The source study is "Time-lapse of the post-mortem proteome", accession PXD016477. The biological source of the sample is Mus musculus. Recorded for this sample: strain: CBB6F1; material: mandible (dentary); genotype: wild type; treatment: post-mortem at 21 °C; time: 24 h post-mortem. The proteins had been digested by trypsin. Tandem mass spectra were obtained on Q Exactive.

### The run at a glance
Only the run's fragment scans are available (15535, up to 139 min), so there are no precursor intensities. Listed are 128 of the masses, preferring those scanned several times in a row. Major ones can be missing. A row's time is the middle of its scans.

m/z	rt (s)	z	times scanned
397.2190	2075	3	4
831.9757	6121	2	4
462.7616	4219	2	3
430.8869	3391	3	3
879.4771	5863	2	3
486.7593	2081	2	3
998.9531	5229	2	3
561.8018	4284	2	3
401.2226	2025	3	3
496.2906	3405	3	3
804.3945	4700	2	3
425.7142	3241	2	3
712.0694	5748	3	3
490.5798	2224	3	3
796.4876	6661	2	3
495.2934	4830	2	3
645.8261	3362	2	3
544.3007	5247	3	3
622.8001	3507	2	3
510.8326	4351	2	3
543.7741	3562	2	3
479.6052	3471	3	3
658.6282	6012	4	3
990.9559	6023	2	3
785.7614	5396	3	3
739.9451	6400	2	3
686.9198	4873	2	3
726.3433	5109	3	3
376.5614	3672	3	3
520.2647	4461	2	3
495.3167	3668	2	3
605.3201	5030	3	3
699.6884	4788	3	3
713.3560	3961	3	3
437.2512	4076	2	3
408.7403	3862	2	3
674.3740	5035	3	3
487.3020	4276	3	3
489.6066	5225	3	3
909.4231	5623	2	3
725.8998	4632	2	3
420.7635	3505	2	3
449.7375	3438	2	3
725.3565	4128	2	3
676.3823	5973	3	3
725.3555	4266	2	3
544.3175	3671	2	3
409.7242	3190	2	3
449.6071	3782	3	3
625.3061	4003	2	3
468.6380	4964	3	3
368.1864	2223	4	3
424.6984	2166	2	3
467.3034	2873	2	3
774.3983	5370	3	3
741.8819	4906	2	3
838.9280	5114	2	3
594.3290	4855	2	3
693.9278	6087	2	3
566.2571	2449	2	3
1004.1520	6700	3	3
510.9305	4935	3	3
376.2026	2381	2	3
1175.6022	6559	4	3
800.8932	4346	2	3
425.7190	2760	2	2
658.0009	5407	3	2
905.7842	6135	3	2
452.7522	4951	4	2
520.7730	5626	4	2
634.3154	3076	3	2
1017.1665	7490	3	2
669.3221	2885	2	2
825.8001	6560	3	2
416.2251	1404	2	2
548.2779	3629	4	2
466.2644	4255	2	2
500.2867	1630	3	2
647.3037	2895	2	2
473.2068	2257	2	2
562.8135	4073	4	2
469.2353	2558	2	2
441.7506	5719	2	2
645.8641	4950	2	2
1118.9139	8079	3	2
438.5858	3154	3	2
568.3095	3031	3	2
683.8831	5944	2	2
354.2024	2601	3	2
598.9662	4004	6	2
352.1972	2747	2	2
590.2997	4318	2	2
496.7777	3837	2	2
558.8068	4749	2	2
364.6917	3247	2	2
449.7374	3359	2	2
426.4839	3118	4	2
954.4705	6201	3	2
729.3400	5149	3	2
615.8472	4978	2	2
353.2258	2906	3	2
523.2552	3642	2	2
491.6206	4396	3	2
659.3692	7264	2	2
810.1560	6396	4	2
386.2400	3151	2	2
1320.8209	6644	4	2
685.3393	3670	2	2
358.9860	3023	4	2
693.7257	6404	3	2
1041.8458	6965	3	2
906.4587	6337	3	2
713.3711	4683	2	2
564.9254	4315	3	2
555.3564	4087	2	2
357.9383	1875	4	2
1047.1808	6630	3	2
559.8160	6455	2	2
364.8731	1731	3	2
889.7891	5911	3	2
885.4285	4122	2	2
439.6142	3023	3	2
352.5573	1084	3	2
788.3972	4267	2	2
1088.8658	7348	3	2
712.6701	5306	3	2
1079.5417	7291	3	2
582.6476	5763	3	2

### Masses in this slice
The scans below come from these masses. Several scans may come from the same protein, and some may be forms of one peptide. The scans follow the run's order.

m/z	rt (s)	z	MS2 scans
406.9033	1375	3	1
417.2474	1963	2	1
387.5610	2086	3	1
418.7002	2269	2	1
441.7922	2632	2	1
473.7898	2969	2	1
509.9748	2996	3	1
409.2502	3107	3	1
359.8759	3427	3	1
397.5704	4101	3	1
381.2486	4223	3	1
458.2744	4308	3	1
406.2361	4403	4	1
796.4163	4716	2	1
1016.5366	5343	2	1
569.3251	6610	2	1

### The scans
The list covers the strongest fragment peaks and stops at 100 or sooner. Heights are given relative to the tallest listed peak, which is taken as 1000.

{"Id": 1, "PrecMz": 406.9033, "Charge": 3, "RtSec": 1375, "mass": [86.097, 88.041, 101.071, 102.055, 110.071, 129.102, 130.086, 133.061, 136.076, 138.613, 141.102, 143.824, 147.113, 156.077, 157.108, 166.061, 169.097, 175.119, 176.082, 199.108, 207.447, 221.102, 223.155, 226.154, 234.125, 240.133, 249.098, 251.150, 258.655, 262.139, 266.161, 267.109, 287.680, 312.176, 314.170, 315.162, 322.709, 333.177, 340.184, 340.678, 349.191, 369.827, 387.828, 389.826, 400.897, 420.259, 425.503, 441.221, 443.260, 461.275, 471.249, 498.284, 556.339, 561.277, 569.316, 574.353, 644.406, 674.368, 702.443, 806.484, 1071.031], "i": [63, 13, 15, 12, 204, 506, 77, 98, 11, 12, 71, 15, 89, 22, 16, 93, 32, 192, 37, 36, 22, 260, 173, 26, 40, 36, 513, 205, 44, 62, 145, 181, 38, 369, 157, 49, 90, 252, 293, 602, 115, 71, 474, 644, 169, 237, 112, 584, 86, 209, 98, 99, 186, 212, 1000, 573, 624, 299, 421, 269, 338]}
Assigned peaks: none made
Peptide matches: no confident match

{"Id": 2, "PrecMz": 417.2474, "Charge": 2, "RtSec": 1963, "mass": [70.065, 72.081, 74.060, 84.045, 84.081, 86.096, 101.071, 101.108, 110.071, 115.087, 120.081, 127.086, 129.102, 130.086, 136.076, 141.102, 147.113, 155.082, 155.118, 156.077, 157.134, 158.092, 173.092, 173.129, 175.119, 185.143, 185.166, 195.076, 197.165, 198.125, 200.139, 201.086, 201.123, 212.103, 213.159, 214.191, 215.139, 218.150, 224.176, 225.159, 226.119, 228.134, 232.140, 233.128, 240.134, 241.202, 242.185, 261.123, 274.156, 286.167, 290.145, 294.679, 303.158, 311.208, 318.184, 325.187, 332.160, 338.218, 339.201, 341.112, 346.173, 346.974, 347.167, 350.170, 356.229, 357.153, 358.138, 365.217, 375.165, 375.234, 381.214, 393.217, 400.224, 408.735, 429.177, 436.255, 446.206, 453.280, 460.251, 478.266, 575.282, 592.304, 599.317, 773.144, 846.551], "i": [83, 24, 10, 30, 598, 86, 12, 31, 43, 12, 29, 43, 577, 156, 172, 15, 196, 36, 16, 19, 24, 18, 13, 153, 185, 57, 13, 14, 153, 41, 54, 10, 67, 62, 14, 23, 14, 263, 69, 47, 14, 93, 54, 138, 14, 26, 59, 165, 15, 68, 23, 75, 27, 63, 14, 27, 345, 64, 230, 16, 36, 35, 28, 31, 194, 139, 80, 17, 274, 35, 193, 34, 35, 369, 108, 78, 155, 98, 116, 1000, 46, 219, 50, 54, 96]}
Assigned peaks: 147.11 -> y1, 218.15 -> y2, 381.21 -> y3, 478.27 -> y4, 592.30 -> y5, 242.19 -> b2, 356.23 -> b3, 453.28 -> b4, 129.10 -> y1-H2O, 130.09 -> y1-NH3, 200.14 -> y2-H2O, 201.12 -> y2-NH3, 575.28 -> y5-NH3, 224.18 -> b2-H2O, 225.16 -> b2-NH3, 338.22 -> b3-H2O, 339.20 -> b3-NH3, 436.26 -> b4-NH3, 599.32 -> b5-NH3, 101.11 -> a1, 214.19 -> a2, 408.74 -> parent-NH3(2+), 212.10 -> internal NP, 228.13 -> internal LN, 233.13 -> internal PY-CO, 261.12 -> internal PY, 325.19 -> internal LNP, 332.16 -> internal PYA, 375.17 -> internal NPY, 446.21 -> internal NPYA, 70.07 -> P immonium, 84.08 -> K-NH3 immonium, 86.10 -> L/I immonium, 136.08 -> Y immonium
Peptide matches:
* KLNPYAK: 0.99
Protein: Large ribosomal subunit protein uL4 (Rpl4, Q9D8E6)

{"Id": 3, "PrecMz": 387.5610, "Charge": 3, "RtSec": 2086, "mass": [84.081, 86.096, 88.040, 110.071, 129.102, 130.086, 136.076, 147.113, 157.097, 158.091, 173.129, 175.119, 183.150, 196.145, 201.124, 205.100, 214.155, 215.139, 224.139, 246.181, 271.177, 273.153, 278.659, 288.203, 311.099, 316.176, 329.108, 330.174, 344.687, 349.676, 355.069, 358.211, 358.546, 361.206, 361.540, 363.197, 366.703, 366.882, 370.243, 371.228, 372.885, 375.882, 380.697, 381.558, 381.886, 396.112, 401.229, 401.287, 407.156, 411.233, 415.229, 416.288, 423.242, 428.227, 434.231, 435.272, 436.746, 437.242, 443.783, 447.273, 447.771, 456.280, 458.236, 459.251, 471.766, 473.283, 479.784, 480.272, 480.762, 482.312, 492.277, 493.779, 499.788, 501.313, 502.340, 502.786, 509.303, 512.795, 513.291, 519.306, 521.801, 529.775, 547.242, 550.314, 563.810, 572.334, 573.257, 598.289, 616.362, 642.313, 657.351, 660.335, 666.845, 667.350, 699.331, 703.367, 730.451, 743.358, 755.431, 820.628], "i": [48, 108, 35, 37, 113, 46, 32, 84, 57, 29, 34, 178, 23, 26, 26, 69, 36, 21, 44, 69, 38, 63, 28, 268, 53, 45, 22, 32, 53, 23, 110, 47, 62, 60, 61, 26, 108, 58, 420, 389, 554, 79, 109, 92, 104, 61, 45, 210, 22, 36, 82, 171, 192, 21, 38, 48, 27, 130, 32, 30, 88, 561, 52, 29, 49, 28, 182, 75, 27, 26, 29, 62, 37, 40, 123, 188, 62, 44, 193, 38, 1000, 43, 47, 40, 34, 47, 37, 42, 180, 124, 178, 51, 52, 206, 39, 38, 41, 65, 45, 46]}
Assigned peaks: 175.12 -> y1, 288.20 -> y2, 401.29 -> y3, 502.34 -> y4, 273.15 -> b4(2+), 330.17 -> b5(2+), 380.70 -> b6(2+), 437.24 -> b7(2+), 493.78 -> b8(2+), 158.09 -> y1-NH3, 271.18 -> y2-NH3, 456.28 -> y7-NH3(2+), 521.80 -> y8-NH3(2+), 642.31 -> b5-NH3, 743.36 -> b6-NH3, 205.10 -> a2, 361.21 -> a3, 381.56 -> parent-H2O(3+), 381.89 -> parent-NH3(3+), 86.10 -> L/I immonium
Peptide matches:
* TMRRNTILR: 0.98
Protein: Large ribosomal subunit protein uL4 (Rpl4, Q9D8E6)

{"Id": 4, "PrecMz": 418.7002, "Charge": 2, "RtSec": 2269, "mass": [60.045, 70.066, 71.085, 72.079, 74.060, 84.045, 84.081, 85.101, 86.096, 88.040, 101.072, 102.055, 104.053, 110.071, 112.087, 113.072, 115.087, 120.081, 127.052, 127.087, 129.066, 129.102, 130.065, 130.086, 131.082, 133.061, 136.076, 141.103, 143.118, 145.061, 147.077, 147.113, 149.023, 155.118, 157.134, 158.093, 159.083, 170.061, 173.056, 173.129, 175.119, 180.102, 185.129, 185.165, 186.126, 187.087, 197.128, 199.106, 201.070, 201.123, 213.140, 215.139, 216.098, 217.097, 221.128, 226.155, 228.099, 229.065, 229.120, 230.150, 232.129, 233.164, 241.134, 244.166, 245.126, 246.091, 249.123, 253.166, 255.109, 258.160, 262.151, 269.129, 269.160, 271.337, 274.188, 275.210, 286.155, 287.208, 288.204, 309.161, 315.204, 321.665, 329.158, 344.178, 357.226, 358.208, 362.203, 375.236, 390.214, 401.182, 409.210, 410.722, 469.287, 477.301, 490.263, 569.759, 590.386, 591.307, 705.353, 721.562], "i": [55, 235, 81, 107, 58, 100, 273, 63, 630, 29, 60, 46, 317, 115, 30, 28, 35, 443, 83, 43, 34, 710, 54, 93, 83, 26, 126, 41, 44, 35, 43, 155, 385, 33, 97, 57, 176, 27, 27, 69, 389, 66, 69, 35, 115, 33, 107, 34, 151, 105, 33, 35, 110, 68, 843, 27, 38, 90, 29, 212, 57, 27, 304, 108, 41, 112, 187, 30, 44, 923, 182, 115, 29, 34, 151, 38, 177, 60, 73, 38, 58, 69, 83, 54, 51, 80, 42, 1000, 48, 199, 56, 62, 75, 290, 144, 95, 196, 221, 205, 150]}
Assigned peaks: 175.12 -> y1, 262.15 -> y2, 375.24 -> y3, 490.26 -> y4, 591.31 -> y5, 705.35 -> y6, 246.09 -> b2, 158.09 -> y1-NH3, 245.13 -> y2-NH3, 357.23 -> y3-H2O, 358.21 -> y3-NH3, 344.18 -> y6-H2O(2+), 229.07 -> b2-NH3, 60.05 -> S immonium, 74.06 -> T immonium, 86.10 -> L/I immonium, 88.04 -> D immonium, 104.05 -> M immonium, 112.09 -> R-NH3 immonium
Peptide matches:
* MNTDLSR: 0.99
Protein: Large ribosomal subunit protein uL4 (Rpl4, Q9D8E6)

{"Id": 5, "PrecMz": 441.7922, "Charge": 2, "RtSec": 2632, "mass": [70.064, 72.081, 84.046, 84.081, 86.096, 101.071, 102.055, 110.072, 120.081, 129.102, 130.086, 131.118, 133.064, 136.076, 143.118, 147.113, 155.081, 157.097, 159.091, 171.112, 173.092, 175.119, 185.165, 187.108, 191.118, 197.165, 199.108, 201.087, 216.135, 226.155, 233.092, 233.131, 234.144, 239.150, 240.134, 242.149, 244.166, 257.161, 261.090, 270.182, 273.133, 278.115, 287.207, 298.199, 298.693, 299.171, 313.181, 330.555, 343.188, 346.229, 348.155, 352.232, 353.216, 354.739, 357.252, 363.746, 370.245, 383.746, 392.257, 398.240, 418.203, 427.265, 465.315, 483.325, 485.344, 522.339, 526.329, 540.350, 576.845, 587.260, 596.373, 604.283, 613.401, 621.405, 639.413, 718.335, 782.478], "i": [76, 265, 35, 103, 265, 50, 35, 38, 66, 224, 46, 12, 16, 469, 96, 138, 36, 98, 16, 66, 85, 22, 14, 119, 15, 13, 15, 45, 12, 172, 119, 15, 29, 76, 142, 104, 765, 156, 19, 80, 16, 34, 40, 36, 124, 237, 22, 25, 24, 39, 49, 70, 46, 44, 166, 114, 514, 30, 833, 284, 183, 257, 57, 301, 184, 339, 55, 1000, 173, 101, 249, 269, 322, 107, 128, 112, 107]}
Assigned peaks: 147.11 -> y1, 244.17 -> y2, 357.25 -> y3, 485.34 -> y4, 613.40 -> y5, 363.75 -> y6(2+), 392.26 -> y7(2+), 157.10 -> b2, 270.18 -> b3, 398.24 -> b4, 526.33 -> b5, 639.41 -> b6, 130.09 -> y1-NH3, 226.16 -> y2-H2O, 596.37 -> y5-NH3, 298.69 -> y5-NH3(2+), 383.75 -> y7-NH3(2+), 621.41 -> b6-H2O, 129.10 -> a2, 370.25 -> a4, 143.12 -> internal GL-CO, 171.11 -> internal GL, 242.15 -> internal LQ, 257.16 -> internal QK, 299.17 -> internal GLQ, 427.27 -> internal GLQK, 483.33 -> internal LQKI, 70.06 -> P immonium, 72.08 -> V immonium, 84.08 -> K-NH3 immonium, 86.10 -> L/I immonium, 101.07 -> Q immonium
Peptide matches:
* VGLQKIPK: 0.99
Protein: Chondroadherin (Chad, O55226)

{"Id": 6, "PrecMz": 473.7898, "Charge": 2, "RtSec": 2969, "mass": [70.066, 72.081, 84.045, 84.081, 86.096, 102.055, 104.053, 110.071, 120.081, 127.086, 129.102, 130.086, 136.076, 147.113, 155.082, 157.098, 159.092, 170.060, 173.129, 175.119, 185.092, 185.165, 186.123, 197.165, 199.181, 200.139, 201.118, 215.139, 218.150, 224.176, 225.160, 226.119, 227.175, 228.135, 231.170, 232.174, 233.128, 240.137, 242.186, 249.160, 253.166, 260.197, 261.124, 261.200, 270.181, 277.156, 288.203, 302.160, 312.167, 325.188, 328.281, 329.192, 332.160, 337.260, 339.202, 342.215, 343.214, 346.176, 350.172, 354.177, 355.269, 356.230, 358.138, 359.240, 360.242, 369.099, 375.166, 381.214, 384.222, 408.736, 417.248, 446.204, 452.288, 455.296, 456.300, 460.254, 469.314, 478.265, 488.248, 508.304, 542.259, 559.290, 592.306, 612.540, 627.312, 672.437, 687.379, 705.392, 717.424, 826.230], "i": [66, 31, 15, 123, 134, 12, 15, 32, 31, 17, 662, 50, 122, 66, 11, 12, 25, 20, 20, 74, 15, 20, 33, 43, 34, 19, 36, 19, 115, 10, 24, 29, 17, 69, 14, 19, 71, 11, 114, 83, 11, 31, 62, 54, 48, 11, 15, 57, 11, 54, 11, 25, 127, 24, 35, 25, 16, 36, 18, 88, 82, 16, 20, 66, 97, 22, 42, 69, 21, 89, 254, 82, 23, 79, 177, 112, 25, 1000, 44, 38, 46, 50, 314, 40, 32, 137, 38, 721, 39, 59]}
Compared with scan 2, this peptide measures about 113.08 Da heavier. Shared peaks include scan 2's y1, y2, y3, y4 and y5. Shifted by that mass: scan 2's b2 to 355.27 (b3 here), b3 to 469.31 (b4 here).
Assigned peaks: 147.11 -> y1, 218.15 -> y2, 381.21 -> y3, 478.27 -> y4, 592.31 -> y5, 705.39 -> y6, 417.25 -> y7(2+), 242.19 -> b2, 355.27 -> b3, 469.31 -> b4, 129.10 -> y1-H2O, 130.09 -> y1-NH3, 200.14 -> y2-H2O, 460.25 -> y4-H2O, 408.74 -> y7-NH3(2+), 224.18 -> b2-H2O, 225.16 -> b2-NH3, 337.26 -> b3-H2O, 452.29 -> b4-NH3, 228.14 -> internal LN, 233.13 -> internal PY-CO, 261.12 -> internal PY, 325.19 -> internal LNP, 332.16 -> internal PYA, 356.23 -> internal KLN, 375.17 -> internal NPY, 446.20 -> internal NPYA, 488.25 -> internal LNPY, 70.07 -> P immonium, 84.08 -> K-NH3 immonium, 86.10 -> L/I immonium, 136.08 -> Y immonium
Peptide matches:
* LKLNPYAK: 0.99
Protein: Large ribosomal subunit protein uL4 (Rpl4, Q9D8E6)

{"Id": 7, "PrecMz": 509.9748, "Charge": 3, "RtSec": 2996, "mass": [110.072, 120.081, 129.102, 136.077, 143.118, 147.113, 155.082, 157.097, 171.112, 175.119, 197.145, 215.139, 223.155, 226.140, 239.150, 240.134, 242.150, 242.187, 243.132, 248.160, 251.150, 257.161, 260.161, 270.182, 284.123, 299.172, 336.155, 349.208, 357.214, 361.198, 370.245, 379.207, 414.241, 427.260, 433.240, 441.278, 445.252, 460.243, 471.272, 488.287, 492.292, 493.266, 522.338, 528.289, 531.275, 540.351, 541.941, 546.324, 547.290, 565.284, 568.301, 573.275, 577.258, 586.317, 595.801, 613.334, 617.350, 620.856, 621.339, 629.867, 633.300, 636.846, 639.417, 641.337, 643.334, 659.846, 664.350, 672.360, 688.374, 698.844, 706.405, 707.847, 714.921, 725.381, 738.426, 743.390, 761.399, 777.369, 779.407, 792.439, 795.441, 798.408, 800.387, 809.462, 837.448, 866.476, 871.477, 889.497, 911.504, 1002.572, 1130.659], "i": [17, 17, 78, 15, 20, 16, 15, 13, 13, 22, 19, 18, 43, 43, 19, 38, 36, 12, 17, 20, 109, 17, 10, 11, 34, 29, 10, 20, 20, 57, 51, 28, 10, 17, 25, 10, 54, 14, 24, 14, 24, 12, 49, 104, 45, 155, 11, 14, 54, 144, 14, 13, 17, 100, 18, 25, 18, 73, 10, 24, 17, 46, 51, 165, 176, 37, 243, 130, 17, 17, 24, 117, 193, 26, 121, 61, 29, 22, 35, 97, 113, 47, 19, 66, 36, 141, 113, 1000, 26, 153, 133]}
Against scan 5, this peptide measures about 645.33 Da heavier. Shared peaks include that scan's b2, b3, b6 and y1. Shifted by that mass, divided by the ion's charge: scan 5's y2 to 889.50 (y8 here), y3 to 1002.57 (y9 here), y7(2+) to 714.92 (y13(2+) here).
Assigned peaks: 147.11 -> y1, 248.16 -> y2, 349.21 -> y3, 565.28 -> y5, 664.35 -> y6, 792.44 -> y7, 889.50 -> y8, 445.25 -> y8(2+), 1002.57 -> y9, 629.87 -> y11(2+), 714.92 -> y13(2+), 157.10 -> b2, 270.18 -> b3, 639.42 -> b6, 460.24 -> y4-H2O, 871.48 -> y8-H2O, 620.86 -> y11-H2O(2+), 706.41 -> y13-NH3(2+), 129.10 -> a2, 242.19 -> a3, 143.12 -> internal GL-CO, 171.11 -> internal GL, 242.15 -> internal LQ, 257.16 -> internal QK, 299.17 -> internal GLQ, 370.25 -> internal LQK
Peptide matches:
* VGLQKIPKVSETTK: 0.99
Protein: Chondroadherin (Chad, O55226)

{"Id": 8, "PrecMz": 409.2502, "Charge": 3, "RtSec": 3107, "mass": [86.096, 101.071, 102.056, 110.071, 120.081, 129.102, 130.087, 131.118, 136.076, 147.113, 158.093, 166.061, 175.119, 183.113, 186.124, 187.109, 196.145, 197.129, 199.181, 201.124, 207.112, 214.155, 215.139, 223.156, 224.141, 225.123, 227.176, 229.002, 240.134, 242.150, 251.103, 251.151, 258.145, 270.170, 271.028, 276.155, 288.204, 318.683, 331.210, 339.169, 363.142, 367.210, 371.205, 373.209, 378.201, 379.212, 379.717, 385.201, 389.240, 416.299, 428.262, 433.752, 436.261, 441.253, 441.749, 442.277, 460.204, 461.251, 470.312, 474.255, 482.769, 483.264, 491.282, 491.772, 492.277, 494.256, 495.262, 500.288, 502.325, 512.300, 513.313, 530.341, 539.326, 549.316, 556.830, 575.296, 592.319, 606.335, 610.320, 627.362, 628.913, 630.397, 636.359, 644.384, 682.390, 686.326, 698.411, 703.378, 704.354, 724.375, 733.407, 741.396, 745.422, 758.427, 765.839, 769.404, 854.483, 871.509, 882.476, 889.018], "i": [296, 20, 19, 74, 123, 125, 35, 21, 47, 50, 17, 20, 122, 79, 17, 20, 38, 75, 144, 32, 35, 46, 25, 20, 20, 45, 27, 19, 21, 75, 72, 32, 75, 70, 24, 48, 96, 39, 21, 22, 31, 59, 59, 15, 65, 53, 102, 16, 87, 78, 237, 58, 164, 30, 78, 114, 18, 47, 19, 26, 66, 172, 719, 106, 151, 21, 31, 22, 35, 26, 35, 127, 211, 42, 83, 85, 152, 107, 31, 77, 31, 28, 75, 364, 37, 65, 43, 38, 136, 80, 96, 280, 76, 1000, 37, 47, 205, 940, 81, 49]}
Assigned peaks: 175.12 -> y1, 288.20 -> y2, 416.30 -> y3, 530.34 -> y4, 644.38 -> y5, 758.43 -> y6, 379.72 -> y6(2+), 871.51 -> y7, 436.26 -> y7(2+), 500.29 -> y8(2+), 556.83 -> y9(2+), 227.18 -> b2, 158.09 -> y1-NH3, 513.31 -> y4-NH3, 627.36 -> y5-NH3, 741.40 -> y6-NH3, 371.21 -> y6-NH3(2+), 854.48 -> y7-NH3, 491.77 -> y8-NH3(2+), 199.18 -> a2, 214.16 -> internal LQ-CO, 242.15 -> internal LQ, 86.10 -> L/I immonium, 101.07 -> Q immonium
Peptide matches:
* ILQLNNNKIR: 0.99
Protein: Chondroadherin (Chad, O55226)

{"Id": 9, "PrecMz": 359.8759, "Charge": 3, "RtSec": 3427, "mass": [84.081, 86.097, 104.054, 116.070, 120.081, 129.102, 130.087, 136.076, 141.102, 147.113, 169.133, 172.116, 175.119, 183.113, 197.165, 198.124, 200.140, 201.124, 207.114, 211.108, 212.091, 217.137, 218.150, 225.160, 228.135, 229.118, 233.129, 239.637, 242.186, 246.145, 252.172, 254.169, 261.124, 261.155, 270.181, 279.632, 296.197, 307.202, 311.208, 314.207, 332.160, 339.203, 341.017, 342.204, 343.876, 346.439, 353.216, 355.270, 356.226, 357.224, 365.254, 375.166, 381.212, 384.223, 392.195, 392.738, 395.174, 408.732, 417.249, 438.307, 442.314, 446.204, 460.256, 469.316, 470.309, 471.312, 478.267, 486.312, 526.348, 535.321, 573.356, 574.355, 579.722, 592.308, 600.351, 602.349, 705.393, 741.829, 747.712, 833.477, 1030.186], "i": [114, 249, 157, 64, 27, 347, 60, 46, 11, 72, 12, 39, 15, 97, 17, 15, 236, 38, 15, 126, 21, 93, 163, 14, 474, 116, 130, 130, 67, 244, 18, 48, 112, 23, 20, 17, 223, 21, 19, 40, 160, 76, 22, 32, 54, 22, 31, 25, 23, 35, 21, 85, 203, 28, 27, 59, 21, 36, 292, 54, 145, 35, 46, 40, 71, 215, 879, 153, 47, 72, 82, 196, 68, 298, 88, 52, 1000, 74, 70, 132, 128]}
Relative to scan 6, this peptide measures about 131.04 Da heavier. The peaks in common include scan 6's y1, y2, y3, y4, y5, y6 and y7(2+). Moved by the same mass: that scan's b3 to 486.31 (b4 here), b4 to 600.35 (b5 here).
Assigned peaks: 147.11 -> y1, 218.15 -> y2, 381.21 -> y3, 478.27 -> y4, 239.64 -> y4(2+), 592.31 -> y5, 705.39 -> y6, 833.48 -> y7, 417.25 -> y7(2+), 486.31 -> b4, 600.35 -> b5, 129.10 -> y1-H2O, 130.09 -> y1-NH3, 200.14 -> y2-H2O, 201.12 -> y2-NH3, 460.26 -> y4-H2O, 408.73 -> y7-NH3(2+), 217.14 -> a2, 228.14 -> internal LN, 233.13 -> internal PY-CO, 242.19 -> internal LK, 261.12 -> internal PY, 332.16 -> internal PYA, 355.27 -> internal LKL, 375.17 -> internal NPY, 446.20 -> internal NPYA, 469.32 -> internal LKLN, 84.08 -> K-NH3 immonium, 86.10 -> L/I immonium, 104.05 -> M immonium, 136.08 -> Y immonium
Peptide matches:
* MLKLNPYAK: 0.99
Protein: Large ribosomal subunit protein uL4 (Rpl4, Q9D8E6)

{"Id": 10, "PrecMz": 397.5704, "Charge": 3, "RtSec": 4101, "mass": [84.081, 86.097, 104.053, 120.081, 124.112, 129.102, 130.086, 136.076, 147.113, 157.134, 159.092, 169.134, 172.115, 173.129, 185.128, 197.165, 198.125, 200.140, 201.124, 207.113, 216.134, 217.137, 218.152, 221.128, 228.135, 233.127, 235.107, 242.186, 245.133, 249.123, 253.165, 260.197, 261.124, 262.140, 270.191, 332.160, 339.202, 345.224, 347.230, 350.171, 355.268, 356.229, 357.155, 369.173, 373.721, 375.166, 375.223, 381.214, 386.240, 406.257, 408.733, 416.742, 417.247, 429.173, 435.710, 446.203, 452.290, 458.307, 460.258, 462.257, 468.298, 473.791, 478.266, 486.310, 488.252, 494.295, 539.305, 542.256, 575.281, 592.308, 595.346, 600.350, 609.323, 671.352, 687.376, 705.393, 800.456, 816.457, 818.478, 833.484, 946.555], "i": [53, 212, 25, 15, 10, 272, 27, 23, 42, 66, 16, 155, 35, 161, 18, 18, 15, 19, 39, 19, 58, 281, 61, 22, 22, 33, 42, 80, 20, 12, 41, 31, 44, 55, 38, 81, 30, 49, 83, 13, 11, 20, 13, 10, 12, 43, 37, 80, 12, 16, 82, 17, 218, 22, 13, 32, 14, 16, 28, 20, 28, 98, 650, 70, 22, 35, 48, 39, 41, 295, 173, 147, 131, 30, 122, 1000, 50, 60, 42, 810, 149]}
Relative to scan 9, the neutral mass is about 113.08 Da heavier. Shared peaks include scan 9's y1, y2, y3, y4, y5, y6, y7 and y7(2+).
Assigned peaks: 147.11 -> y1, 218.15 -> y2, 381.21 -> y3, 478.27 -> y4, 592.31 -> y5, 705.39 -> y6, 833.48 -> y7, 417.25 -> y7(2+), 473.79 -> y8(2+), 539.31 -> y9(2+), 245.13 -> b2, 486.31 -> b4, 129.10 -> y1-H2O, 130.09 -> y1-NH3, 200.14 -> y2-H2O, 201.12 -> y2-NH3, 460.26 -> y4-H2O, 575.28 -> y5-NH3, 816.46 -> y7-NH3, 408.73 -> y7-NH3(2+), 468.30 -> b4-H2O, 217.14 -> a2, 207.11 -> internal YA-CO, 228.14 -> internal LN, 233.13 -> internal PY-CO, 235.11 -> internal YA, 242.19 -> internal LK, 261.12 -> internal PY, 332.16 -> internal PYA, 355.27 -> internal LKL, 356.23 -> internal KLN, 375.17 -> internal NPY, 446.20 -> internal NPYA, 488.25 -> internal LNPY, 84.08 -> K-NH3 immonium, 86.10 -> L/I immonium, 104.05 -> M immonium, 136.08 -> Y immonium
Peptide matches:
* IMLKLNPYAK: 0.99
Protein: Large ribosomal subunit protein uL4 (Rpl4, Q9D8E6)

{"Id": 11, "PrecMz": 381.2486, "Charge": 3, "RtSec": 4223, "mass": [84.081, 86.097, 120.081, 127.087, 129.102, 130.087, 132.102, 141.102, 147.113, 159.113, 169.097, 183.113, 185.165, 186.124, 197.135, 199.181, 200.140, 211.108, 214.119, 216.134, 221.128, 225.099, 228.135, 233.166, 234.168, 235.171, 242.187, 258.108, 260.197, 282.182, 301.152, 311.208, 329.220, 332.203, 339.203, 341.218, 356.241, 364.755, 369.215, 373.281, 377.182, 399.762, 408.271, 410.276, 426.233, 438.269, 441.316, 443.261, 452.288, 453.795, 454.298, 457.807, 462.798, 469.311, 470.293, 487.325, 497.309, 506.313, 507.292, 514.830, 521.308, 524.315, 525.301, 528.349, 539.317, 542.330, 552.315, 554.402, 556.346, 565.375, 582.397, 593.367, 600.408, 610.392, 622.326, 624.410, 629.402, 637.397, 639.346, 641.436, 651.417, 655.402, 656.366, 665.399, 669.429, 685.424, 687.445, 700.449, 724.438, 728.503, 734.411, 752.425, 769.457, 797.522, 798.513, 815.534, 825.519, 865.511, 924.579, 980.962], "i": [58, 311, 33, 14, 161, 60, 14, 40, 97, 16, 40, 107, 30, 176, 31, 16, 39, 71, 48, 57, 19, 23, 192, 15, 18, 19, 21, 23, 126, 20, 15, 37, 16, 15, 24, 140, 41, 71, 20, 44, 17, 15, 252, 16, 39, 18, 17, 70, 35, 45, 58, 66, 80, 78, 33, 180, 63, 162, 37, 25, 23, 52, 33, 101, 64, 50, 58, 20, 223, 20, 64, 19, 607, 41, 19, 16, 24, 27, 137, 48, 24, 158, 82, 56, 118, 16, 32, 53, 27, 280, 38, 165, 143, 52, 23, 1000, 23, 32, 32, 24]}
Assigned peaks: 147.11 -> y1, 260.20 -> y2, 373.28 -> y3, 487.33 -> y4, 600.41 -> y5, 728.50 -> y6, 364.76 -> y6(2+), 815.53 -> y7, 408.27 -> y7(2+), 457.81 -> y8(2+), 514.83 -> y9(2+), 228.14 -> b2, 542.33 -> b5, 769.46 -> b7, 129.10 -> y1-H2O, 130.09 -> y1-NH3, 242.19 -> y2-H2O, 469.31 -> y4-H2O, 470.29 -> y4-NH3, 356.24 -> y6-NH3(2+), 797.52 -> y7-H2O, 798.51 -> y7-NH3, 399.76 -> y7-NH3(2+), 506.31 -> y9-NH3(2+), 211.11 -> b2-NH3, 524.32 -> b5-H2O, 525.30 -> b5-NH3, 637.40 -> b6-H2O, 752.43 -> b7-NH3, 865.51 -> b8-NH3, 200.14 -> a2, 186.12 -> internal NV-CO, 214.12 -> internal NV, 216.13 -> internal SK, 301.15 -> internal NVS, 311.21 -> internal SKL-H2O, 329.22 -> internal SKL, 341.22 -> internal LNI, 443.26 -> internal SKLN, 84.08 -> K-NH3 immonium, 86.10 -> L/I immonium
Peptide matches:
* LNVSKLNILK: 0.99
Protein: Large ribosomal subunit protein uL4 (Rpl4, Q9D8E6)

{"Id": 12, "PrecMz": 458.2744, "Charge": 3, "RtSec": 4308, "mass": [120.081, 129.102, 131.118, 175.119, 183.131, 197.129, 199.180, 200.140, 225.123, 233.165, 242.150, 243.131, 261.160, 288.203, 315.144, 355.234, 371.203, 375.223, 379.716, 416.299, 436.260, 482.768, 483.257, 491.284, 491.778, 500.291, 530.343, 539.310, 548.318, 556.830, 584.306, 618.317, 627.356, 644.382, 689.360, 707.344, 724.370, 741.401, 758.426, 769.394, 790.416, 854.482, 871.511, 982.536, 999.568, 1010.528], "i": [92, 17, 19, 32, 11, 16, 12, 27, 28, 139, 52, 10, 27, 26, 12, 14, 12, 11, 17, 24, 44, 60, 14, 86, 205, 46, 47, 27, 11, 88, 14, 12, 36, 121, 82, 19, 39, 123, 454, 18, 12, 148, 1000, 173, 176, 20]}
Relative to scan 8, this peptide measures about 147.07 Da heavier. The peaks in common include scan 8's y4, y5, y6, y6(2+), y7, y7(2+), y8(2+) and y9(2+).
Assigned peaks: 175.12 -> y1, 288.20 -> y2, 416.30 -> y3, 530.34 -> y4, 644.38 -> y5, 758.43 -> y6, 379.72 -> y6(2+), 871.51 -> y7, 436.26 -> y7(2+), 999.57 -> y8, 500.29 -> y8(2+), 556.83 -> y9(2+), 261.16 -> b2, 200.14 -> y3-NH3(2+), 627.36 -> y5-NH3, 741.40 -> y6-NH3, 371.20 -> y6-NH3(2+), 854.48 -> y7-NH3, 982.54 -> y8-NH3, 491.78 -> y8-NH3(2+), 548.32 -> y9-NH3(2+), 233.17 -> a2, 242.15 -> internal LQ, 355.23 -> internal ILQ, 120.08 -> F immonium
Peptide matches:
* FILQLNNNKIR: 0.99
Protein: Chondroadherin (Chad, O55226)

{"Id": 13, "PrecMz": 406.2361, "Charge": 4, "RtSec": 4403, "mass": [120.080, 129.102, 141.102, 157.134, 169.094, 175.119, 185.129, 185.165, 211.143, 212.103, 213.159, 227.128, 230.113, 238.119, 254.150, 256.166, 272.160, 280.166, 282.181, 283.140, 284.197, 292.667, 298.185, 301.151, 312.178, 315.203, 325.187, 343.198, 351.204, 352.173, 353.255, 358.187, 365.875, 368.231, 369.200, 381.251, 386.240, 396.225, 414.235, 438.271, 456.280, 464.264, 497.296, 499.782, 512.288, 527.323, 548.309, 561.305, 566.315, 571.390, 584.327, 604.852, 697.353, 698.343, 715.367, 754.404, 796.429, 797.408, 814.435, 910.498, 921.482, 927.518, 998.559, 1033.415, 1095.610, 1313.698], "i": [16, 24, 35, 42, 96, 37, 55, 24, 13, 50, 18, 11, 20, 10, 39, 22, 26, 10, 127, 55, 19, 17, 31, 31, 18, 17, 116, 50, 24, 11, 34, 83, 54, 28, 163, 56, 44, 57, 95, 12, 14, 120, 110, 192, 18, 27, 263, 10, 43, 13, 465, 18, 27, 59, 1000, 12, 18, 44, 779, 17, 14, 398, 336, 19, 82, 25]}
Assigned peaks: 175.12 -> y1, 312.18 -> y2, 369.20 -> y3, 497.30 -> y4, 584.33 -> y5, 292.67 -> y5(2+), 715.37 -> y6, 358.19 -> y6(2+), 814.44 -> y7, 927.52 -> y8, 464.26 -> y8(2+), 998.56 -> y9, 499.78 -> y9(2+), 1095.61 -> y10, 548.31 -> y10(2+), 365.88 -> y10(3+), 604.85 -> y11(2+), 185.13 -> b2, 256.17 -> b3, 343.20 -> b4, 414.24 -> b5, 527.32 -> b6, 352.17 -> y3-NH3, 566.32 -> y5-H2O, 697.35 -> y6-H2O, 698.34 -> y6-NH3, 796.43 -> y7-H2O, 797.41 -> y7-NH3, 910.50 -> y8-NH3, 325.19 -> b4-H2O, 396.23 -> b5-H2O, 157.13 -> a2, 315.20 -> a4, 386.24 -> a5, 185.17 -> internal LV-CO, 211.14 -> internal LP, 212.10 -> internal AAS-H2O, 213.16 -> internal LV, 230.11 -> internal AAS, 254.15 -> internal SAL-H2O, 272.16 -> internal SAL, 282.18 -> internal ALP, 284.20 -> internal ALV, 301.15 -> internal AASA, 381.25 -> internal PALV, 512.29 -> internal PALVM
Peptide matches:
* LAASALPALVMSKGHR: 0.99
Protein: Large ribosomal subunit protein uL4 (Rpl4, Q9D8E6)

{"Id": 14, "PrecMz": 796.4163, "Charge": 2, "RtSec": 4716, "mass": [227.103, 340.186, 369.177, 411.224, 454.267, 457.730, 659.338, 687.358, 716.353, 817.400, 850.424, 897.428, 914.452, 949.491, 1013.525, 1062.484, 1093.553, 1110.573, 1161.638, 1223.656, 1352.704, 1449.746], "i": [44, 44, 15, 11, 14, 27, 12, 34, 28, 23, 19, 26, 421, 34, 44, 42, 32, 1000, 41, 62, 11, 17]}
Assigned peaks: 716.35 -> y8, 817.40 -> y9, 914.45 -> y10, 457.73 -> y10(2+), 1013.53 -> y11, 1110.57 -> y12, 1223.66 -> y13, 1352.70 -> y14, 1449.75 -> y15, 369.18 -> b4, 897.43 -> y10-NH3, 1093.55 -> y12-NH3, 227.10 -> internal PE, 340.19 -> internal PEL, 411.22 -> internal APEL
Peptide matches:
* AAPELPVPTGGPMAGAR: 0.99
Protein: V-type proton ATPase subunit B, brain isoform (Atp6v1b2, P62814)

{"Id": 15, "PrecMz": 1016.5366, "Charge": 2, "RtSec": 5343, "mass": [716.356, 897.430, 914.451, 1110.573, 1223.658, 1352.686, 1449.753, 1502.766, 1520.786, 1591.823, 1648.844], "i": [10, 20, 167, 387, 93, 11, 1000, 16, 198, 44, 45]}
Compared with scan 14, the neutral mass is about 440.24 Da heavier. The peaks in common include scan 14's y8, y10, y12, y13, y14 and y15.
Assigned peaks: 716.36 -> y8, 914.45 -> y10, 1110.57 -> y12, 1223.66 -> y13, 1352.69 -> y14, 1449.75 -> y15, 1520.79 -> y16, 1591.82 -> y17, 1648.84 -> y18, 897.43 -> y10-NH3, 1502.77 -> y16-H2O
Peptide matches:
* GIVNGAAPELPVPTGGPMAGAR: 0.90
Protein: V-type proton ATPase subunit B, brain isoform (Atp6v1b2, P62814)

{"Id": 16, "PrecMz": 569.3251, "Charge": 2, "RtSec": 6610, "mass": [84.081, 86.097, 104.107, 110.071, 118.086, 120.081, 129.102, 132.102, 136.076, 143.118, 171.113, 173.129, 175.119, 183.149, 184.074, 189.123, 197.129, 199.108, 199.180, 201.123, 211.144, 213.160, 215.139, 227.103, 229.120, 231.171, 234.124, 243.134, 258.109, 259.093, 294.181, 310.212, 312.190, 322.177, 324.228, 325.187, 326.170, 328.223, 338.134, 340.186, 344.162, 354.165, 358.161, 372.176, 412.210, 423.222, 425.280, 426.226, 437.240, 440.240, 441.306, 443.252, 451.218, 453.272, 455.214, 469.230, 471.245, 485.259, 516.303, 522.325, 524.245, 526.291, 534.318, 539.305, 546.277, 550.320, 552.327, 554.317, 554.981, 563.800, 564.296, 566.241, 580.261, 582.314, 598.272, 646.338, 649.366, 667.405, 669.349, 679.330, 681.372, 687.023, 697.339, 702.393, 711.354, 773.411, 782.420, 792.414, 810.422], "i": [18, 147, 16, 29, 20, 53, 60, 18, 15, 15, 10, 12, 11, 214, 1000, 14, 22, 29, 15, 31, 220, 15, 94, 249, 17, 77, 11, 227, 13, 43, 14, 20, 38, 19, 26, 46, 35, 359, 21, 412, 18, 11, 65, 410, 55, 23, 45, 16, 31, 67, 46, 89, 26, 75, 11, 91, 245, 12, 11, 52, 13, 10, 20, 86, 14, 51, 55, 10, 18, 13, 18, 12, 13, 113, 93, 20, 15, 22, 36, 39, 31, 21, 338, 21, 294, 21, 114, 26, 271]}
Assigned peaks: 118.09 -> y1, 231.17 -> y2, 328.22 -> y3, 441.31 -> y4, 667.41 -> y6, 243.13 -> b2, 372.18 -> b3, 471.25 -> b4, 697.34 -> b6, 810.42 -> b7, 213.16 -> y2-H2O, 310.21 -> y3-H2O, 354.17 -> b3-H2O, 679.33 -> b6-H2O, 792.41 -> b7-H2O, 215.14 -> a2, 443.25 -> a4, 669.35 -> a6, 322.18 -> internal PEL-H2O, 324.23 -> internal LPL, 326.17 -> internal EVP, 340.19 -> internal PEL, 358.16 -> internal EEV, 437.24 -> internal PELP, 453.27 -> internal ELPL, 455.21 -> internal EEVP, 550.32 -> internal PELPL, 86.10 -> L/I immonium
Peptide matches:
* IEEVPELPLV: 0.99
Protein: Large ribosomal subunit protein uL4 (Rpl4, Q9D8E6)

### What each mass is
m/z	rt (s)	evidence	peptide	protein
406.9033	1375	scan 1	unknown	-
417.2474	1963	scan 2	KLNPYAK	Rpl4
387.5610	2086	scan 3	TMRRNTILR	Rpl4
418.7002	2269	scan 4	MNTDLSR	Rpl4
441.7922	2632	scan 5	VGLQKIPK	Chad
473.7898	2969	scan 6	LKLNPYAK	Rpl4
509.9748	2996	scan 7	VGLQKIPKVSETTK	Chad
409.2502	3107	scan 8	ILQLNNNKIR	Chad
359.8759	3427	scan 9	MLKLNPYAK	Rpl4
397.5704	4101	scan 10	IMLKLNPYAK	Rpl4
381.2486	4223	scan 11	LNVSKLNILK	Rpl4
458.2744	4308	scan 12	FILQLNNNKIR	Chad
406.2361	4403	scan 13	LAASALPALVMSKGHR	Rpl4
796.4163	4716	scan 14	AAPELPVPTGGPMAGAR	Atp6v1b2
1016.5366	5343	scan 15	GIVNGAAPELPVPTGGPMAGAR	Atp6v1b2
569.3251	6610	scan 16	IEEVPELPLV	Rpl4

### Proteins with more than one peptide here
- Scans 2, 3, 4, 6, 9, 10, 11, 13 and 16: 9 peptides of Large ribosomal subunit protein uL4 (Rpl4, Q9D8E6). These scans cover residues 128-153, 230-239, 285-291 and 324-342 of its 419 residues.
- Scans 5, 7, 8 and 12: 4 peptides of Chondroadherin (Chad, O55226). These scans cover residues 40-53 and 149-159 of its 358 residues.
- Scans 14 and 15: 2 peptides of V-type proton ATPase subunit B, brain isoform (Atp6v1b2, P62814). These scans cover residues 8-29 of its 511 residues.